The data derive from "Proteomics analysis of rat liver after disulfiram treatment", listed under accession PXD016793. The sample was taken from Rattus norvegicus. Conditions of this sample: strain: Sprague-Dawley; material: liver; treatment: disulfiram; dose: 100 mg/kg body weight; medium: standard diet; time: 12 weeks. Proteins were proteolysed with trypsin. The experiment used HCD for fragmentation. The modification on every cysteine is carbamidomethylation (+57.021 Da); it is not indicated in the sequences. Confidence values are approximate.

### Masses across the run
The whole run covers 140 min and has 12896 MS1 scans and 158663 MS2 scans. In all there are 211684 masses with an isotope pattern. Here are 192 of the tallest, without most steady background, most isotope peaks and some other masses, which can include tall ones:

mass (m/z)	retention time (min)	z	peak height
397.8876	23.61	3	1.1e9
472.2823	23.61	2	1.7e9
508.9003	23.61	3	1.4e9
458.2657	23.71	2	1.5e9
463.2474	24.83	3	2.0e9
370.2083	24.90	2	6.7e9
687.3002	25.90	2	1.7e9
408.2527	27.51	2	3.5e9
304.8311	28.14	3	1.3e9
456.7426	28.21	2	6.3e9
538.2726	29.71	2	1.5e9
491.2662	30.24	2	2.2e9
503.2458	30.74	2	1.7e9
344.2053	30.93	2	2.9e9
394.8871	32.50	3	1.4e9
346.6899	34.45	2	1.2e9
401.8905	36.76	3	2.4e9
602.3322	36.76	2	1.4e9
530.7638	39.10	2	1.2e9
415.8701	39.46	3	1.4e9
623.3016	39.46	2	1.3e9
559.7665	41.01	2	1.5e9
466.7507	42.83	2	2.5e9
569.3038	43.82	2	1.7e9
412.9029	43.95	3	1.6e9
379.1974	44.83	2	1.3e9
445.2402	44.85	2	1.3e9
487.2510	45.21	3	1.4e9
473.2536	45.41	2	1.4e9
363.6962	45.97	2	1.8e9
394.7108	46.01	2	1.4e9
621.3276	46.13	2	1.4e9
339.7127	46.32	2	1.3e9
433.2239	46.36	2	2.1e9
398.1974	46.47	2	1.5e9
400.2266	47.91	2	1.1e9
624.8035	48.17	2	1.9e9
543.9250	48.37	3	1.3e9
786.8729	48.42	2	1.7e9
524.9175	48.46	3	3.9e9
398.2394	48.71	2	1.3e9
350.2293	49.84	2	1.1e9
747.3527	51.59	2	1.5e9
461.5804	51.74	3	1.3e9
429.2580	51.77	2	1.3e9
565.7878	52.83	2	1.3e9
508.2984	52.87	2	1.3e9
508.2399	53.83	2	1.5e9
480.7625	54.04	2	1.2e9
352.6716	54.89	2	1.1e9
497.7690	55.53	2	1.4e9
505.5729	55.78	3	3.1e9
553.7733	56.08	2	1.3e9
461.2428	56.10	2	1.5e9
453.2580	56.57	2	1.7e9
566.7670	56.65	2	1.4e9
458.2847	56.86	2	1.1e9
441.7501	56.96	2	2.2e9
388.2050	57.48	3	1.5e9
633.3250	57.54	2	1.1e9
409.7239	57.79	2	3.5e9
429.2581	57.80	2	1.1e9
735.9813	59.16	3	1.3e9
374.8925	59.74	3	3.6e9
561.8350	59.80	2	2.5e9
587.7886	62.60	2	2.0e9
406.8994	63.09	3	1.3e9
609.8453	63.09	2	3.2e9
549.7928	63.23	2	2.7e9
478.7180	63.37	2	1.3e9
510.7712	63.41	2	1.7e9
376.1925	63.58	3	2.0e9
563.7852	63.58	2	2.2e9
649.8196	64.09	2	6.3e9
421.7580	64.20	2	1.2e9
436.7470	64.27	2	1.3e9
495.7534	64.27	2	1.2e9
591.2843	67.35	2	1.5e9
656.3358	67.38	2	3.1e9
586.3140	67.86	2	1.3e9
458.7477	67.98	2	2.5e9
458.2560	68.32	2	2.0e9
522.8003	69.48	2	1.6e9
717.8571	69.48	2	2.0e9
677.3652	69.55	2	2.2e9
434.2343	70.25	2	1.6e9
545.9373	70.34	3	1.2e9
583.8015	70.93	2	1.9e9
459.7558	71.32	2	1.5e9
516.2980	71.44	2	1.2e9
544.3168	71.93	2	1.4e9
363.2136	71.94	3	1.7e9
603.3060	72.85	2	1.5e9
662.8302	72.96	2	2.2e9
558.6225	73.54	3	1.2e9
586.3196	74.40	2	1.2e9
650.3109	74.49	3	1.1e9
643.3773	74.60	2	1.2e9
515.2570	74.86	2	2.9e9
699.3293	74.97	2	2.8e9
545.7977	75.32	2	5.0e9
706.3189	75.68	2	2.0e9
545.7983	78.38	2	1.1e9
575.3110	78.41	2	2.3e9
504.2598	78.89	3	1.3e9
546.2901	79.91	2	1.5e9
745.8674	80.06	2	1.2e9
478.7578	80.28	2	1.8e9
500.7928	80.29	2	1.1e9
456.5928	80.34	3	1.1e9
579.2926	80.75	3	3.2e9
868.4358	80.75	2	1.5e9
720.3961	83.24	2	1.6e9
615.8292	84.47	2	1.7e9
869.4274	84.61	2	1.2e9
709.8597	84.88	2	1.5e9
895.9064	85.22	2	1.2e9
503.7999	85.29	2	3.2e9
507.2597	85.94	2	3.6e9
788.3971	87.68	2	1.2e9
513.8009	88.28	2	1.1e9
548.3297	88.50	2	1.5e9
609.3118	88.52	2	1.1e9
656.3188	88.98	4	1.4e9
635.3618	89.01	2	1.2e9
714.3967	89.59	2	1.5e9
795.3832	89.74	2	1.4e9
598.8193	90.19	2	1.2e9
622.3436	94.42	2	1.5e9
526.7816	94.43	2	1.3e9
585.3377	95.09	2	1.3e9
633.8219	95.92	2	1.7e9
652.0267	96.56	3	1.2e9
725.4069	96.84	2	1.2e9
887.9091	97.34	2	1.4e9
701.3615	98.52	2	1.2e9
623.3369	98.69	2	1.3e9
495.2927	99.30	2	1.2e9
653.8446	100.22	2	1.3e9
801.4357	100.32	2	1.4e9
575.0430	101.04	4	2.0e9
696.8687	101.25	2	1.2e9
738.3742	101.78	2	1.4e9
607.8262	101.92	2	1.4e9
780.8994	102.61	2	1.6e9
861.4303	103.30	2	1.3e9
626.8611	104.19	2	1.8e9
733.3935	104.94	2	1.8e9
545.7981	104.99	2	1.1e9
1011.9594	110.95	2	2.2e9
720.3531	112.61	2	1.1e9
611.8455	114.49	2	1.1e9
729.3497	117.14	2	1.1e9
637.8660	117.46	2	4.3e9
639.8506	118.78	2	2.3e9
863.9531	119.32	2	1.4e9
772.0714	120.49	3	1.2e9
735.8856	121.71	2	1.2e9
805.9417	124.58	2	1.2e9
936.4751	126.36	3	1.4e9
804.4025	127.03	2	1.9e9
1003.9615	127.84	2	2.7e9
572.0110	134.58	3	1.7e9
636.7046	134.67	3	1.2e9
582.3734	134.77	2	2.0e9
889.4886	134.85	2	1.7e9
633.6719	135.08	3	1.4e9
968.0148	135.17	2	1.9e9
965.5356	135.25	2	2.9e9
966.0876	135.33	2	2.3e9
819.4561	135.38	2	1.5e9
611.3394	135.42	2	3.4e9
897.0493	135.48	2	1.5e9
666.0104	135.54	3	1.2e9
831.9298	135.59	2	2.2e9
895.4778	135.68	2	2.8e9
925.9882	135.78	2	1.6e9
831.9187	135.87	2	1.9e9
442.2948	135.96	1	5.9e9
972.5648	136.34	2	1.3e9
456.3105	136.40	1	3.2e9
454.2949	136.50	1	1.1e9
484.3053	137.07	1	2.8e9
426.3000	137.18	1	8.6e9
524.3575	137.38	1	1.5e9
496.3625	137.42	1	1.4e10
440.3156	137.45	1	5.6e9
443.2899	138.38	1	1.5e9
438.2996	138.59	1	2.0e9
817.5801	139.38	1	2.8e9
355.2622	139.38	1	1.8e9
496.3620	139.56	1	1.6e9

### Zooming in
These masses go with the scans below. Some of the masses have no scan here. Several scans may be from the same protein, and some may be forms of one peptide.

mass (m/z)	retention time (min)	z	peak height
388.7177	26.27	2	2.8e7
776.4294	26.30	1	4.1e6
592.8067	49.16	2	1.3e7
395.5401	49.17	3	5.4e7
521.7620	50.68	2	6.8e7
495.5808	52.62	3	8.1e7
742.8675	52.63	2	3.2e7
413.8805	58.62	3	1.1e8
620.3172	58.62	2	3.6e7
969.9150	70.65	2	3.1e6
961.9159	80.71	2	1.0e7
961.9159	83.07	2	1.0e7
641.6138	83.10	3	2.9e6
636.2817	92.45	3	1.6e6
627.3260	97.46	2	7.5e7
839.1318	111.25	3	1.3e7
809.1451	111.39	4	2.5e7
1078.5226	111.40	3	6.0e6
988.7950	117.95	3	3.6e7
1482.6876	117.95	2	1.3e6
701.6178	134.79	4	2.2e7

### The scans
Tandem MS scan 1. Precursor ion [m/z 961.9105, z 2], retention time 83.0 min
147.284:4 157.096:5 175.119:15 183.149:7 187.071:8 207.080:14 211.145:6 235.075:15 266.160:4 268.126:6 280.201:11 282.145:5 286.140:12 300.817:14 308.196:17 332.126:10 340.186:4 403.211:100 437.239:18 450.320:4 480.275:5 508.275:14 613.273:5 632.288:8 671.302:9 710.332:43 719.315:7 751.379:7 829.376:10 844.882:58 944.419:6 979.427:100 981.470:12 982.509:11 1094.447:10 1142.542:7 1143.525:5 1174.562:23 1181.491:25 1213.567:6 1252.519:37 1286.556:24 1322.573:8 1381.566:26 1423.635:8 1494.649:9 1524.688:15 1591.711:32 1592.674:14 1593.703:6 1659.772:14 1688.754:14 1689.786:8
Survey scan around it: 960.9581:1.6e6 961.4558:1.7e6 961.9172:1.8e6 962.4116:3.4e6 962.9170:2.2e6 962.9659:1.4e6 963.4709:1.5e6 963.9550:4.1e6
Labelled peaks: 175.119 [y1]; 183.149 [internal-PL-CO]; 207.080 [a2]; 211.145 [internal-PL]; 235.075 [b2]; 268.126 [b3-CH4SO]; 282.145 [internal-SPP]; 308.196 [internal-PPL]; 332.126 [b3]; 340.186 [internal-PLE]; 403.211 [y3]; 437.239 [internal-PPLE]; 508.275 [internal-PPLEA]; 632.288 [y5]; 671.302 [b6]; 719.315 [y6]; 829.376 [b8]; 844.882 [y15++]; 979.427 [y8]; 1094.447 [y9]; 1181.491 [y10]; 1252.519 [y11]; 1381.566 [y12]; 1494.649 [y13]; 1591.711 [y14]; 1688.754 [y15]
Call: M[+15.9949]SPPLEASDPYSNDPMR
Assignment confidence: 90%
Protein: Sulfite oxidase, mitochondrial (Suox, Q07116)

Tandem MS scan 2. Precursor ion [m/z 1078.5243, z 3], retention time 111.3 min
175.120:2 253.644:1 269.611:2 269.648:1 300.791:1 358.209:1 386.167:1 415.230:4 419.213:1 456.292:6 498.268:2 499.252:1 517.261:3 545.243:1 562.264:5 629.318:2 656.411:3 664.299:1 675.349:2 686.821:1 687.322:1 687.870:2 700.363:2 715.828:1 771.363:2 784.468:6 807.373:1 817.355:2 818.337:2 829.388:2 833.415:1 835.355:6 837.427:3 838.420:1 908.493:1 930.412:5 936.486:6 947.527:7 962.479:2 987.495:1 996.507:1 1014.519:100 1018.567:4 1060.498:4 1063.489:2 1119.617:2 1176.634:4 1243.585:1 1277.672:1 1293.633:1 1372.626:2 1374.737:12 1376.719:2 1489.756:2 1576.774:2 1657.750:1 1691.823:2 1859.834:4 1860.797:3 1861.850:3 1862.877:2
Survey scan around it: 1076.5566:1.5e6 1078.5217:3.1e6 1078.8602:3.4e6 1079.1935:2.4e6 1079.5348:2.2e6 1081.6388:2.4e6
Labelled peaks: 175.120 [y1]; 419.213 [b7++]; 456.292 [y4]; 629.318 [b5]; 656.411 [y6]; 686.821 [b11++]; 687.322 [b11++ iso1]; 687.870 [y14++]; 700.363 [b6]; 784.468 [y8]; 829.388 [b14++]; 837.427 [b7]; 908.493 [a8]; 930.412 [b16++]; 936.486 [b8]; 947.527 [y9]; 1018.567 [y10]; 1060.498 [y21-H2O++]; 1119.617 [y11]; 1176.634 [y12]; 1243.585 [b10]; 1277.672 [y13]; 1372.626 [b11]; 1374.737 [y14]; 1489.756 [y15]; 1576.774 [y16]; 1657.750 [b14]; 1691.823 [y17]; 1859.834 [b16]
Call: LRETEAHVCFEGLDSDPTGTAYGASIPLAR
Assignment confidence: 99%
Protein: Sulfite oxidase, mitochondrial (Suox, Q07116)

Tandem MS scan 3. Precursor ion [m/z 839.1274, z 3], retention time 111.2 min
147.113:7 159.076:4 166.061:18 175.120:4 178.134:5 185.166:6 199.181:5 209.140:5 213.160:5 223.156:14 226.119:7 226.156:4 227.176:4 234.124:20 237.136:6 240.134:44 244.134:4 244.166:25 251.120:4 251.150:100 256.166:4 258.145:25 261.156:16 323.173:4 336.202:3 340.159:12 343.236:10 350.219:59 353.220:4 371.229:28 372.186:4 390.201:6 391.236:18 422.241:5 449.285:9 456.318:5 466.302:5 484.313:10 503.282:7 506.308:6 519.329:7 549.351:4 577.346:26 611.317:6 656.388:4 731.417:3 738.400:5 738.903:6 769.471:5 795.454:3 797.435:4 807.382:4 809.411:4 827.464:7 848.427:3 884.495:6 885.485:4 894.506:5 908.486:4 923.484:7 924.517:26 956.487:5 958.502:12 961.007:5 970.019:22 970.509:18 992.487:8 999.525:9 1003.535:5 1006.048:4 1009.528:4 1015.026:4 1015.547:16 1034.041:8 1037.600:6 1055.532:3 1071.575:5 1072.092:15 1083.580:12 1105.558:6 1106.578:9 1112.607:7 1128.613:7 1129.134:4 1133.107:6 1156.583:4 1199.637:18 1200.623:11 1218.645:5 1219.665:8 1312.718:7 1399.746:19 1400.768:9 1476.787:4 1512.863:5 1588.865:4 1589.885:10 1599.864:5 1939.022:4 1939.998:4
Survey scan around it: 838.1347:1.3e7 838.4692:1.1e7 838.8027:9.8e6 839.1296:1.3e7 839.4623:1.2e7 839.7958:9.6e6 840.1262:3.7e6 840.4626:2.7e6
Labelled peaks: 147.113 [y1]; 209.140 [internal-HV-CO]; 223.156 [a2]; 226.119 [internal-GAP]; 226.156 [y2-H2O]; 237.136 [internal-HV]; 244.166 [y2]; 251.150 [b2]; 256.166 [internal-VVG]; 336.202 [internal-HVV]; 340.159 [internal-PGGQ]; 350.219 [b3]; 391.236 [y3]; 449.285 [b4]; 506.308 [b5]; 519.329 [y4]; 549.351 [a6]; 577.346 [b6]; 656.388 [y5]; 731.417 [b8]; 769.471 [y6]; 884.495 [y7]; 961.007 [y18-H2O++]; 970.019 [y18++]; 999.525 [y8]; 1003.535 [b11]; 1034.041 [y20++]; 1083.580 [y21++]; 1112.607 [y9]; 1133.107 [y22++]; 1199.637 [y10]; 1312.718 [y11]; 1399.746 [y12]; 1512.863 [y13]; 1599.864 [y14]; 1939.022 [y18]
Call: LHVVGAPGGQSLSLSLDDLHKFPK
Assignment confidence: 99%
Protein: Sulfite oxidase, mitochondrial (Suox, Q07116)
Likely also present: GTVIIIANHGDRIDIPPGAVLENK, 3+, precursor 838.14. Ions: 159.076 [b2]; 258.145 [b3]; 261.156 [y2]; 371.229 [b4]; 390.201 [y3]; 484.313 [b5]; 503.282 [y4]; 827.464 [y8]; 924.517 [y9]; 1037.600 [y10]

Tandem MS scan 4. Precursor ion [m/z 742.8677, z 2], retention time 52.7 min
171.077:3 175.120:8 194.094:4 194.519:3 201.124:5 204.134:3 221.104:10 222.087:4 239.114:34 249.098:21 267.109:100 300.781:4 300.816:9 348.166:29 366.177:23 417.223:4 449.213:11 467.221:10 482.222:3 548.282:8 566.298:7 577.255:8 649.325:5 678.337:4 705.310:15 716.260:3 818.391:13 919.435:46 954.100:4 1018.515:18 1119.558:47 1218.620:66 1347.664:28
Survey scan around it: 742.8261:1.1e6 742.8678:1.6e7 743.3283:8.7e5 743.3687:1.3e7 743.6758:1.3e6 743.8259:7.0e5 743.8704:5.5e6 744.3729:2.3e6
Labelled peaks: 175.120 [y1]; 201.124 [internal-VT]; 239.114 [a2]; 249.098 [b2-H2O]; 267.109 [b2]; 348.166 [b3-H2O]; 366.177 [b3]; 417.223 [y4]; 449.213 [b4-H2O]; 467.221 [b4]; 548.282 [b5-H2O]; 566.298 [b5]; 577.255 [y5]; 649.325 [b6-H2O]; 705.310 [y6]; 818.391 [y7]; 919.435 [y8]; 1018.515 [y9]; 1119.558 [y10]; 1218.620 [y11]; 1347.664 [y12]
Call: HEVTVTLQCAGNR
Assignment confidence: 99%
Protein: Sulfite oxidase, mitochondrial (Suox, Q07116)

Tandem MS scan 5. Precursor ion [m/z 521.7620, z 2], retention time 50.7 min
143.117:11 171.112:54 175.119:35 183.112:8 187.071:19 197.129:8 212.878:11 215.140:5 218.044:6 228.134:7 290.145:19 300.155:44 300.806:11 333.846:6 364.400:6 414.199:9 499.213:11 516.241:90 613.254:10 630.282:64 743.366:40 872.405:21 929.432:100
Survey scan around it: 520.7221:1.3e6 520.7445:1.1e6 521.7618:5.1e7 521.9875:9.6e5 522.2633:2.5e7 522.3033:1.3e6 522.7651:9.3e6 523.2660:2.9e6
Labelled peaks: 143.117 [a2]; 171.112 [b2]; 175.119 [y1]; 187.071 [internal-GE]; 228.134 [internal-LN]; 290.145 [y2]; 300.155 [b3]; 414.199 [internal-GELN]; 499.213 [y4-NH3]; 516.241 [y4]; 613.254 [y5-NH3]; 630.282 [y5]; 743.366 [y6]; 872.405 [y7]; 929.432 [y8]
Call: IGELNPEDR
Assignment confidence: 99%
Protein: Sulfite oxidase, mitochondrial (Suox, Q07116)

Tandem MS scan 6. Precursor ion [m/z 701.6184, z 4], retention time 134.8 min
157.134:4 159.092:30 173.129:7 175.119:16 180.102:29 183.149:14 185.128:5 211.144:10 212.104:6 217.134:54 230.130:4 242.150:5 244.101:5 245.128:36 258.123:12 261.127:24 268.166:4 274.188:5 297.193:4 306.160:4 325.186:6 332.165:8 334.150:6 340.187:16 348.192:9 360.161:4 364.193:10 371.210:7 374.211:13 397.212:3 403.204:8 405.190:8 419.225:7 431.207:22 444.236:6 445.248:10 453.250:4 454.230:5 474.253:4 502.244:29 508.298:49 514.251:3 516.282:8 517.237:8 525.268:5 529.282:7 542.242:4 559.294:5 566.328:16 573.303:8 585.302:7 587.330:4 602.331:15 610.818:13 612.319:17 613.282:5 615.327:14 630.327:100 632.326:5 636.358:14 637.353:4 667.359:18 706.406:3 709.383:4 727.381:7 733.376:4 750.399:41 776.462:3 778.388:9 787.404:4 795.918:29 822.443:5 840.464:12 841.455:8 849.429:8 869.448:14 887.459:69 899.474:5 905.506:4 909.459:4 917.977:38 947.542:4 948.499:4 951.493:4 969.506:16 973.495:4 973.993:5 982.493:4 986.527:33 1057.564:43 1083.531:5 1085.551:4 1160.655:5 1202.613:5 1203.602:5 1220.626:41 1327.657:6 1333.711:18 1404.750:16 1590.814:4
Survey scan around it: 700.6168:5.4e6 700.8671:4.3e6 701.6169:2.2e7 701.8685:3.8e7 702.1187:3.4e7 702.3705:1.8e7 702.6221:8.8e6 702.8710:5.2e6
Labelled peaks: 157.134 [internal-LA-CO]; 159.092 [Imm-W]; 175.119 [y1]; 183.149 [internal-PL-CO]; 185.128 [internal-LA]; 211.144 [internal-PL]; 212.104 [internal-GGP]; 217.134 [internal-PF-CO]; 230.130 [internal-WA-CO]; 245.128 [internal-PF]; 258.123 [internal-WA]; 261.127 [b2]; 268.166 [internal-GPL]; 274.188 [y2]; 325.186 [internal-GGPL]; 332.165 [internal-M[+15.9949]LA]; 340.187 [internal-PLE]; 348.192 [internal-ALY]; 371.210 [internal-WAL]; 374.211 [b3]; 403.204 [internal-M[+15.9949]LAA]; 405.190 [internal-FWA]; 431.207 [internal-PFW]; 444.236 [y7++]; 445.248 [b4]; 502.244 [internal-PFWA]; 508.298 [y4]; 516.282 [b5]; 529.282 [y9++]; 566.328 [b7-CH4SO]; 573.303 [b6]; 602.331 [a7]; 610.818 [y10++]; 612.319 [y15+++]; 615.327 [internal-PFWAL]; 630.327 [b7]; 636.358 [y5]; 667.359 [y11++]; 727.381 [b8]; 733.376 [y6-NH3]; 750.399 [y6]; 776.462 [b9-CH4SO]; 778.388 [internal-PFWALY]; 787.404 [y13-NH3++]; 795.918 [y13++]; 840.464 [b9]; 869.448 [y14++]; 887.459 [y7]; 905.506 [b10-CH4SO]; 909.459 [y15-NH3++]; 917.977 [y15++]; 951.493 [b10-H2O]; 969.506 [b10]; 973.495 [y16-H2O++]; 973.993 [y16-NH3++]; 982.493 [y16++]; 986.527 [y8]; 1057.564 [y9]; 1203.602 [y10-NH3]; 1220.626 [y10]; 1333.711 [y11]; 1404.750 [y12]; 1590.814 [y13]
Call: LM[+15.9949]LAAGGPLEPFWALYAVHNQPHVR
Assignment confidence: 99%
Protein: Sulfite oxidase, mitochondrial (Suox, Q07116)

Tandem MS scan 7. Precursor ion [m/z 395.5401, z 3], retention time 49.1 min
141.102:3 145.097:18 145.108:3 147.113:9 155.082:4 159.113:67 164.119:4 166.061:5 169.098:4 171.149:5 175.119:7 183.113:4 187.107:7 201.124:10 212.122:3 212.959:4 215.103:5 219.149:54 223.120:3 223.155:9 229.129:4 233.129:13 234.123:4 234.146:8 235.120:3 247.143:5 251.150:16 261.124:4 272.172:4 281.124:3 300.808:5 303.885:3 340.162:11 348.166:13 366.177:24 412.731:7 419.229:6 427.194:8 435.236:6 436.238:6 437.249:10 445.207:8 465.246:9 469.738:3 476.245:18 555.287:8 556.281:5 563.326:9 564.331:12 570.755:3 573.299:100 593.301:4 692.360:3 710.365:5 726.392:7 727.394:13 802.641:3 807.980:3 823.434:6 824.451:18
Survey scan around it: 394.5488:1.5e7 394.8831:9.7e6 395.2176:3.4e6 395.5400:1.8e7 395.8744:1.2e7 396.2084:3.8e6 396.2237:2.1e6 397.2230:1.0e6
Labelled peaks: 147.113 [y1]; 219.149 [a2]; 234.146 [y2]; 247.143 [b2]; 340.162 [internal-PGGQ]; 366.177 [internal-DLH]; 419.229 [y4]; 427.194 [internal-PGGQS]; 465.246 [internal-VDLH]; 469.738 [y9++]; 476.245 [y5]; 555.287 [y6-H2O]; 556.281 [y6-NH3]; 573.299 [y6]; 692.360 [y7-H2O]; 710.365 [y7]; 823.434 [y8]
Call: FVDLHPGGQSK
Assignment confidence: 99%
Protein: Sulfite oxidase, mitochondrial (Suox, Q07116)

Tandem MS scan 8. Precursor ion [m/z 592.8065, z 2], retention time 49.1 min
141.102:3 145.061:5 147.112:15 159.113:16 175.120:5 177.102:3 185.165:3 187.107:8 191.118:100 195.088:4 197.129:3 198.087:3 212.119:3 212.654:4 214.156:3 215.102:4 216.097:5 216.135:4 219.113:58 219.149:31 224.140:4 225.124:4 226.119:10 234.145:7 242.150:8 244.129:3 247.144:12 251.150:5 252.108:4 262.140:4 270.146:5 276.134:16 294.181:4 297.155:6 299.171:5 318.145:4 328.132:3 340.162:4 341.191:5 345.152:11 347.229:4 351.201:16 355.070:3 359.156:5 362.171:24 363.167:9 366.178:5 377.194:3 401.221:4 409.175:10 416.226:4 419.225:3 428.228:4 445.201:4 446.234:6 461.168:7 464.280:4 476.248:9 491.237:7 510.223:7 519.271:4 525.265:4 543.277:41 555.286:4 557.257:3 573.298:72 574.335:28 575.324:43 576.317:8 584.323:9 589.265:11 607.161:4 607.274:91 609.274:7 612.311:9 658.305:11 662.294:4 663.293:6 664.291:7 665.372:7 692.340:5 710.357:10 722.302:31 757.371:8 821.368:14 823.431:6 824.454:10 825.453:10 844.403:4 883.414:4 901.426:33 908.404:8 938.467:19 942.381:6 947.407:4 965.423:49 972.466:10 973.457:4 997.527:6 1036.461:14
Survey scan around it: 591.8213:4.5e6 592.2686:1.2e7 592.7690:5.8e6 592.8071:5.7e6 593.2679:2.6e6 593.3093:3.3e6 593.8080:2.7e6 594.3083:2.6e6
The same neutral mass as scan 7, in a different charge state and at about the same time. Shared peaks include that scan's b2, y1, y2, y4, y5, y6 and y7.
Labelled peaks: 147.112 [y1]; 216.135 [y2-H2O]; 219.149 [a2]; 234.145 [y2]; 247.144 [b2]; 340.162 [internal-PGGQ]; 362.171 [b3]; 366.178 [internal-DLH]; 419.225 [y4]; 476.248 [y5]; 519.271 [y10++]; 555.286 [y6-H2O]; 573.298 [y6]; 584.323 [a5]; 612.311 [b5]; 692.340 [y7-H2O]; 710.357 [y7]; 938.467 [y9]
Call: FVDLHPGGQSK
Assignment confidence: 99%
Protein: Sulfite oxidase, mitochondrial (Suox, Q07116)
Likely also present: FAGSVDPTM[+15.9949]DK, 2+, precursor 592.27. Ions: 219.113 [b2]; 262.140 [y2]; 276.134 [b3]; 363.167 [b4]; 409.175 [y3]; 510.223 [y4]; 607.274 [y5]; 722.302 [y6]; 821.368 [y7]; 908.404 [y8]; 965.423 [y9]; 1036.461 [y10]

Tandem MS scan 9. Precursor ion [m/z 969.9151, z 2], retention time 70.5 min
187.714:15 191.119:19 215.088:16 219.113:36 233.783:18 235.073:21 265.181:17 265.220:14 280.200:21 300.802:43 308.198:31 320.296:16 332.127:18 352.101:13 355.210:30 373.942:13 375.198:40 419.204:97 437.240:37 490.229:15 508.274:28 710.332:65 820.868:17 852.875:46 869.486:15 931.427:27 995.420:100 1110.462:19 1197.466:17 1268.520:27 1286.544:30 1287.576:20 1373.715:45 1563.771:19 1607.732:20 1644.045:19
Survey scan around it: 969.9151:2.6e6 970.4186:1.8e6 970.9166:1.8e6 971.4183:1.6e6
Relative to scan 1, this peptide measures about 16.01 Da heavier. The peaks in common include scan 1's b2 and b3. Moved by the same mass, divided by the ion's charge: that scan's y8 to 995.420, y9 to 1110.462, y11 to 1268.520, y15++ to 852.875.
Labelled peaks: 235.073 [b2]; 308.198 [internal-PPL]; 332.127 [b3]; 355.210 [y3-CH4SO]; 419.204 [y3]; 437.240 [internal-PPLE]; 508.274 [internal-PPLEA]; 852.875 [y15++]; 931.427 [y8-CH4SO]; 995.420 [y8]; 1110.462 [y9]; 1197.466 [y10]; 1268.520 [y11]
Call: M[+15.9949]SPPLEASDPYSNDPM[+15.9949]R
Assignment confidence: 90%
Protein: Sulfite oxidase, mitochondrial (Suox, Q07116)

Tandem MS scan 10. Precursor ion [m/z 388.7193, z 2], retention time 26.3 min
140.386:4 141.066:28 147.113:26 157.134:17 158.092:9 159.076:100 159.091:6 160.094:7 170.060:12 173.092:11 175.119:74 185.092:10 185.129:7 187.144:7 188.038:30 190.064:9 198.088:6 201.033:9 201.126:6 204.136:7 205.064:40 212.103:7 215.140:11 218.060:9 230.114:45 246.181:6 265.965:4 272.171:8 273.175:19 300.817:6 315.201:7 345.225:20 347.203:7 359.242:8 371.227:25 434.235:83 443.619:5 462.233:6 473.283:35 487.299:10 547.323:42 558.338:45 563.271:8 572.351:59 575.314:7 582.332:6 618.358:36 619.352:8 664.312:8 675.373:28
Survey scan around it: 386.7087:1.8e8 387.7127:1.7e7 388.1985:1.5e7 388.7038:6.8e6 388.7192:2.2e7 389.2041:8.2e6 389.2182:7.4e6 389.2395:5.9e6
Labelled peaks: 141.066 [b2-H2O]; 157.134 [internal-AI-CO]; 158.092 [y1-NH3]; 159.076 [b2]; 173.092 [internal-TA]; 175.119 [y1]; 185.129 [internal-AI]; 212.103 [b3-H2O]; 230.114 [b3]; 347.203 [y3]; 434.235 [y4]; 547.323 [y5]; 618.358 [y6]; 675.373 [y7]
Call: TGAISTAR
Assignment confidence: 90%
Protein: Sulfite oxidase, mitochondrial (Suox, Q07116)

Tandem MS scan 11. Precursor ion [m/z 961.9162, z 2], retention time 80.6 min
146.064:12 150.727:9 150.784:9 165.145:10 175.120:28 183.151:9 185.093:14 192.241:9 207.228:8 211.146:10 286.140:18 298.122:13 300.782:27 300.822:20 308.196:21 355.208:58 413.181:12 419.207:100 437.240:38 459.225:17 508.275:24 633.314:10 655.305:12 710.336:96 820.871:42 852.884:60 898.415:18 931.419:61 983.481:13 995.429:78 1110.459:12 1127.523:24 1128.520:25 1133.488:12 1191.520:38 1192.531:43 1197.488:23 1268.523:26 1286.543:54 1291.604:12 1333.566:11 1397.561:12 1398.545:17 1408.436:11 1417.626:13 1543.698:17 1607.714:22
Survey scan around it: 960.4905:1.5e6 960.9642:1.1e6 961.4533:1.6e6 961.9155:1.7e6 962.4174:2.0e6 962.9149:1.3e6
Compared with scan 9, the neutral mass is about 16.00 Da lighter. Shared peaks include that scan's y3, y8, y9, y10, y11 and y15++.
Labelled peaks: 175.120 [y1]; 298.122 [b3-H2O]; 308.196 [internal-PPL]; 355.208 [y3-CH4SO]; 413.181 [b4]; 419.207 [y3]; 437.240 [internal-PPLE]; 508.275 [internal-PPLEA]; 655.305 [b6]; 852.884 [y15++]; 995.429 [y8]; 1110.459 [y9]; 1133.488 [y10-CH4SO]; 1197.488 [y10]; 1268.523 [y11]; 1333.566 [y12-CH4SO]; 1397.561 [y12]; 1543.698 [y14-CH4SO]; 1607.714 [y14]
Call: MSPPLEASDPYSNDPM[+15.9949]R
Assignment confidence: 99%
Protein: Sulfite oxidase, mitochondrial (Suox, Q07116)

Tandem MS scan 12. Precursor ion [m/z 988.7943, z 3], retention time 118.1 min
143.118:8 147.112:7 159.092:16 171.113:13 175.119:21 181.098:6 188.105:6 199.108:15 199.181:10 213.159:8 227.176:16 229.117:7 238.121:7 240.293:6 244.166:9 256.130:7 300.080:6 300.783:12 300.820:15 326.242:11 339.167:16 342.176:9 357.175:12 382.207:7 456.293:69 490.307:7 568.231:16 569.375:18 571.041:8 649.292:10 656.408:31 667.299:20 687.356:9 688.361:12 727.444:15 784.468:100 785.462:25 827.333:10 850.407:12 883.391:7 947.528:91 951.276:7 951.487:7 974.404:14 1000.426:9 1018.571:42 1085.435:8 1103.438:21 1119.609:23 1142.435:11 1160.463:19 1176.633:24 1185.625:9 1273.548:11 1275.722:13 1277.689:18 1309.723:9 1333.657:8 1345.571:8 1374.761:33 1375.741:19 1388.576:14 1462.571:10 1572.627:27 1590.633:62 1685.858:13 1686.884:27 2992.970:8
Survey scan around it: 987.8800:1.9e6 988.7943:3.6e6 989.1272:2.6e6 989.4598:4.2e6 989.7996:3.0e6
Compared with scan 2, this peptide measures about 269.19 Da lighter. Recurring here: scan 2's y4, y6, y8, y9, y10, y11, y12 and y13. Moved by the same mass: that scan's b7 to 568.231 (b5 here), b8 to 667.299 (b6 here), b10 to 974.404 (b8 here), b11 to 1103.438 (b9 here), b14 to 1388.576 (b12 here).
Labelled peaks: 143.118 [internal-GL-CO]; 171.113 [internal-GL]; 175.119 [y1]; 181.098 [internal-PT-H2O]; 199.108 [internal-PT]; 229.117 [internal-LD]; 256.130 [internal-PTG]; 357.175 [internal-PTGT]; 456.293 [y4]; 568.231 [b5]; 569.375 [y5]; 649.292 [b6-H2O]; 656.408 [y6]; 667.299 [b6]; 727.444 [y7]; 784.468 [y8]; 827.333 [b7]; 947.528 [y9]; 974.404 [b8]; 1000.426 [b19-H2O++]; 1018.571 [y10]; 1085.435 [b9-H2O]; 1103.438 [b9]; 1119.609 [y11]; 1160.463 [b10]; 1176.633 [y12]; 1273.548 [b11]; 1277.689 [y13]; 1388.576 [b12]; 1572.627 [b14-H2O]; 1590.633 [b14]
Call: ETEAHVCFEGLDSDPTGTAYGASIPLAR
Assignment confidence: 99%
Protein: Sulfite oxidase, mitochondrial (Suox, Q07116)

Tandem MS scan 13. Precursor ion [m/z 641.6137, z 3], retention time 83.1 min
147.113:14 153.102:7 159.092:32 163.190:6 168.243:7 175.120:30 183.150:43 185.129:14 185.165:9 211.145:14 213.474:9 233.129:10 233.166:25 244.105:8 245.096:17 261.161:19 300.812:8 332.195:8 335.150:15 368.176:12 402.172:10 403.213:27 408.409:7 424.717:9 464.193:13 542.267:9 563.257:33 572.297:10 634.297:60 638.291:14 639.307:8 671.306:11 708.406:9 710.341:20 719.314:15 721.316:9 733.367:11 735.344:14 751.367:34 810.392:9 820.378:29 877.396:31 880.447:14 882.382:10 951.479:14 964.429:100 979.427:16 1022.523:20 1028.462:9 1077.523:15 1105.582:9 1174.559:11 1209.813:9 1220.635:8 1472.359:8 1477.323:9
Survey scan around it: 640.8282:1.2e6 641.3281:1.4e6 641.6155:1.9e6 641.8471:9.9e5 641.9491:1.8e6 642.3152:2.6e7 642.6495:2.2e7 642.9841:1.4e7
Same neutral mass as scan 1, in a different charge state and at about the same time. Recurring here: scan 1's b6, y1, y3, y6 and y8.
Labelled peaks: 175.120 [y1]; 403.213 [y3]; 542.267 [b5]; 671.306 [b6]; 719.314 [y6]; 882.382 [y7]; 979.427 [y8]
Call: M[+15.9949]SPPLEASDPYSNDPMR
Assignment confidence: 90%
Protein: Sulfite oxidase, mitochondrial (Suox, Q07116)
Likely also present: IFAAGLASGANYK, 2+, precursor 641.84. Ions: 147.113 [y1]; 261.161 [b2]; 332.195 [b3]; 639.307 [y6]; 880.447 [y9]; 1022.523 [y11]

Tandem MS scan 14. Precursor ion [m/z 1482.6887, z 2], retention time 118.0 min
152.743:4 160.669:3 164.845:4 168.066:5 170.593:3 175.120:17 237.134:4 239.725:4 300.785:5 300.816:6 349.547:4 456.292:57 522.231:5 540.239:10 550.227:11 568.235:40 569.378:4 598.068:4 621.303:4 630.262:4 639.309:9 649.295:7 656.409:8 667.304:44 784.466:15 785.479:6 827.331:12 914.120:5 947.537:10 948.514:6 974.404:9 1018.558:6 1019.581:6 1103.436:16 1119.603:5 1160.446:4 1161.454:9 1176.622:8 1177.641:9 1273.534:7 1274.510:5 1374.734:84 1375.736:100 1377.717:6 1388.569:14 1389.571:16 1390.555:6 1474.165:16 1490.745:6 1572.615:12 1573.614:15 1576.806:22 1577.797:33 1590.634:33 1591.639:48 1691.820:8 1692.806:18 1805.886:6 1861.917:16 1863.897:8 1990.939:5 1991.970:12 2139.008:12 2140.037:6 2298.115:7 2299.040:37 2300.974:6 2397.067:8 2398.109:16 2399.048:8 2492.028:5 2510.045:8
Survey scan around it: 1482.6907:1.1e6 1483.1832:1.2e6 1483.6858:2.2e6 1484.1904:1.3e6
The same neutral mass as scan 12, in a different charge state and at about the same time. Shared peaks include scan 12's y4, y5, y6, y8, y9, y10, y11 and y12.
Labelled peaks: 175.120 [y1]; 237.134 [internal-HV]; 456.292 [y4]; 540.239 [a5]; 550.227 [b5-H2O]; 568.235 [b5]; 569.378 [y5]; 639.309 [a6]; 649.295 [b6-H2O]; 656.409 [y6]; 667.304 [b6]; 784.466 [y8]; 827.331 [b7]; 947.537 [y9]; 974.404 [b8]; 1018.558 [y10]; 1103.436 [b9]; 1119.603 [y11]; 1160.446 [b10]; 1176.622 [y12]; 1273.534 [b11]; 1374.734 [y14]; 1375.736 [y14 iso1]; 1388.569 [b12]; 1389.571 [b12 iso1]; 1474.165 [prec-NH3++]; 1572.615 [b14-H2O]; 1573.614 [b14-H2O iso1]; 1576.806 [y16]; 1577.797 [y16 iso1]; 1590.634 [b14]; 1591.639 [b14 iso1]; 1691.820 [y17]; 1861.917 [y19]; 1990.939 [y20]; 2298.115 [y22]
Call: ETEAHVCFEGLDSDPTGTAYGASIPLAR
Assignment confidence: 99%
Protein: Sulfite oxidase, mitochondrial (Suox, Q07116)

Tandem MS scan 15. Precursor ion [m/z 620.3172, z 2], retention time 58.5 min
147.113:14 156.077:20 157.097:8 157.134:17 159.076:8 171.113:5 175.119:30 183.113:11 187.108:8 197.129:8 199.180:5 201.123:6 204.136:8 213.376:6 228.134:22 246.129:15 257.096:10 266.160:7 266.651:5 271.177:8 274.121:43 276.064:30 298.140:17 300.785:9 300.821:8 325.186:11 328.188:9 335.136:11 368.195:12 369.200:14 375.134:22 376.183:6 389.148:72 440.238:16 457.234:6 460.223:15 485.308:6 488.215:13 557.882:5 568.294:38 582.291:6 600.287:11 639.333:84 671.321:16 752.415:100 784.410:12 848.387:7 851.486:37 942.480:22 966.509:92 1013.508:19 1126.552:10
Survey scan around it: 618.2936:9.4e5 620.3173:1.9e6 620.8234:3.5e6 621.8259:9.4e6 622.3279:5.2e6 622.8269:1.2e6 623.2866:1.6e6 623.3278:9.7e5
Labelled peaks: 175.119 [y1]; 246.129 [a2]; 274.121 [b2]; 276.064 [internal-CD]; 328.188 [internal-DVL]; 368.195 [y7-NH3++]; 369.200 [y3]; 375.134 [internal-CDV]; 389.148 [b3]; 440.238 [y4]; 460.223 [a4]; 488.215 [b4]; 568.294 [y5]; 639.333 [y6]; 752.415 [y7]; 851.486 [y8]; 966.509 [y9]; 1126.552 [y10]
Call: LCDVLAQAGHR
Assignment confidence: 99%
Protein: Sulfite oxidase, mitochondrial (Suox, Q07116)

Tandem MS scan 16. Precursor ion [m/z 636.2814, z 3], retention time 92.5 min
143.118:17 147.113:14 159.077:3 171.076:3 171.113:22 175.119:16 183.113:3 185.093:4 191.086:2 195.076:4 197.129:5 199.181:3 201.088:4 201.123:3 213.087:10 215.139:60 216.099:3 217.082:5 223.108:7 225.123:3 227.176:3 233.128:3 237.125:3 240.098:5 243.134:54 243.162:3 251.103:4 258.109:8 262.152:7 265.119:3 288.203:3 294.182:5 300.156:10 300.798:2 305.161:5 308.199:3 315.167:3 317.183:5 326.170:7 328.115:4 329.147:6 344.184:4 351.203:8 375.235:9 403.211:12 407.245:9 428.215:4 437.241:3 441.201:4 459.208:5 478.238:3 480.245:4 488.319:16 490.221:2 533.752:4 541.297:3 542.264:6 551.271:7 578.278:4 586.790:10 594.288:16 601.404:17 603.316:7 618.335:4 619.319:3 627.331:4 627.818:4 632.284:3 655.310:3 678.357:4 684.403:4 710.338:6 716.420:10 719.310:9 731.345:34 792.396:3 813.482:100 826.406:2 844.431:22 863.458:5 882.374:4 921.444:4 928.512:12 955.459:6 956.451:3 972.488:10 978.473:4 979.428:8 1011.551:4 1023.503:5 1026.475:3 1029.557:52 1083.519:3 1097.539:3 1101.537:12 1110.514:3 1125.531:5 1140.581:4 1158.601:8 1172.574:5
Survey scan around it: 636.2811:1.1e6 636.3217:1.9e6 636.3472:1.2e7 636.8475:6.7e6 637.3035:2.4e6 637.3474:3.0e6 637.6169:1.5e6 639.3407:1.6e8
Relative to scan 1, the neutral mass is about 15.98 Da lighter. Recurring here: scan 1's y1, y3, y5, y6 and y8. Shifted by that mass: that scan's b6 to 655.310.
Labelled peaks: 175.119 [y1]; 191.086 [a2]; 403.211 [y3]; 490.221 [y8++]; 632.284 [y5]; 655.310 [b6]; 719.310 [y6]; 882.374 [y7]; 979.428 [y8]
Call: MSPPLEASDPYSNDPMR
Assignment confidence: 90%
Protein: Sulfite oxidase, mitochondrial (Suox, Q07116)
Likely also present: LETDPDIIISR, 2+, precursor 636.35. Ions: 243.134 [b2]; 262.152 [y2]; 375.235 [y3]; 459.208 [b4]; 488.319 [y4]; 601.404 [y5]; 813.482 [y7]; 928.512 [y8]; 1029.557 [y9]; 1158.601 [y10]

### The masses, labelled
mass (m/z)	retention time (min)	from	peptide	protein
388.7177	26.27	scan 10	TGAISTAR	Suox
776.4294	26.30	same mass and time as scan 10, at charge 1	TGAISTAR	Suox
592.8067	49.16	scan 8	FVDLHPGGQSK	Suox
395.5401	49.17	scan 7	FVDLHPGGQSK	Suox
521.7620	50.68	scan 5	IGELNPEDR	Suox
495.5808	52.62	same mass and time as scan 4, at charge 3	HEVTVTLQCAGNR	Suox
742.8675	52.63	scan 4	HEVTVTLQCAGNR	Suox
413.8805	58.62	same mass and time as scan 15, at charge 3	LCDVLAQAGHR	Suox
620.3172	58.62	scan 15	LCDVLAQAGHR	Suox
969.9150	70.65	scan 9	M[+15.9949]SPPLEASDPYSNDPM[+15.9949]R	Suox
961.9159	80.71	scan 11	MSPPLEASDPYSNDPM[+15.9949]R	Suox
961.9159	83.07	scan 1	M[+15.9949]SPPLEASDPYSNDPMR	Suox
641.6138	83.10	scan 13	M[+15.9949]SPPLEASDPYSNDPMR	Suox
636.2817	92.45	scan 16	MSPPLEASDPYSNDPMR	Suox
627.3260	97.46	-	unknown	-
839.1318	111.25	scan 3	LHVVGAPGGQSLSLSLDDLHKFPK	Suox
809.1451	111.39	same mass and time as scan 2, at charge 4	LRETEAHVCFEGLDSDPTGTAYGASIPLAR	Suox
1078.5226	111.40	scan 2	LRETEAHVCFEGLDSDPTGTAYGASIPLAR	Suox
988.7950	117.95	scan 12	ETEAHVCFEGLDSDPTGTAYGASIPLAR	Suox
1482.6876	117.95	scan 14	ETEAHVCFEGLDSDPTGTAYGASIPLAR	Suox
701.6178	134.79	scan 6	LM[+15.9949]LAAGGPLEPFWALYAVHNQPHVR	Suox

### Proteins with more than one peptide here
- Scans 1, 2, 3, 4, 5, 6, 7, 8, 9, 10, 11, 12, 13, 14, 15 and 16: 10 peptides of Sulfite oxidase, mitochondrial (Suox, Q07116). These scans cover residues 115-150, 158-183, 233-269, 286-293 and 299-339 of its 546 residues.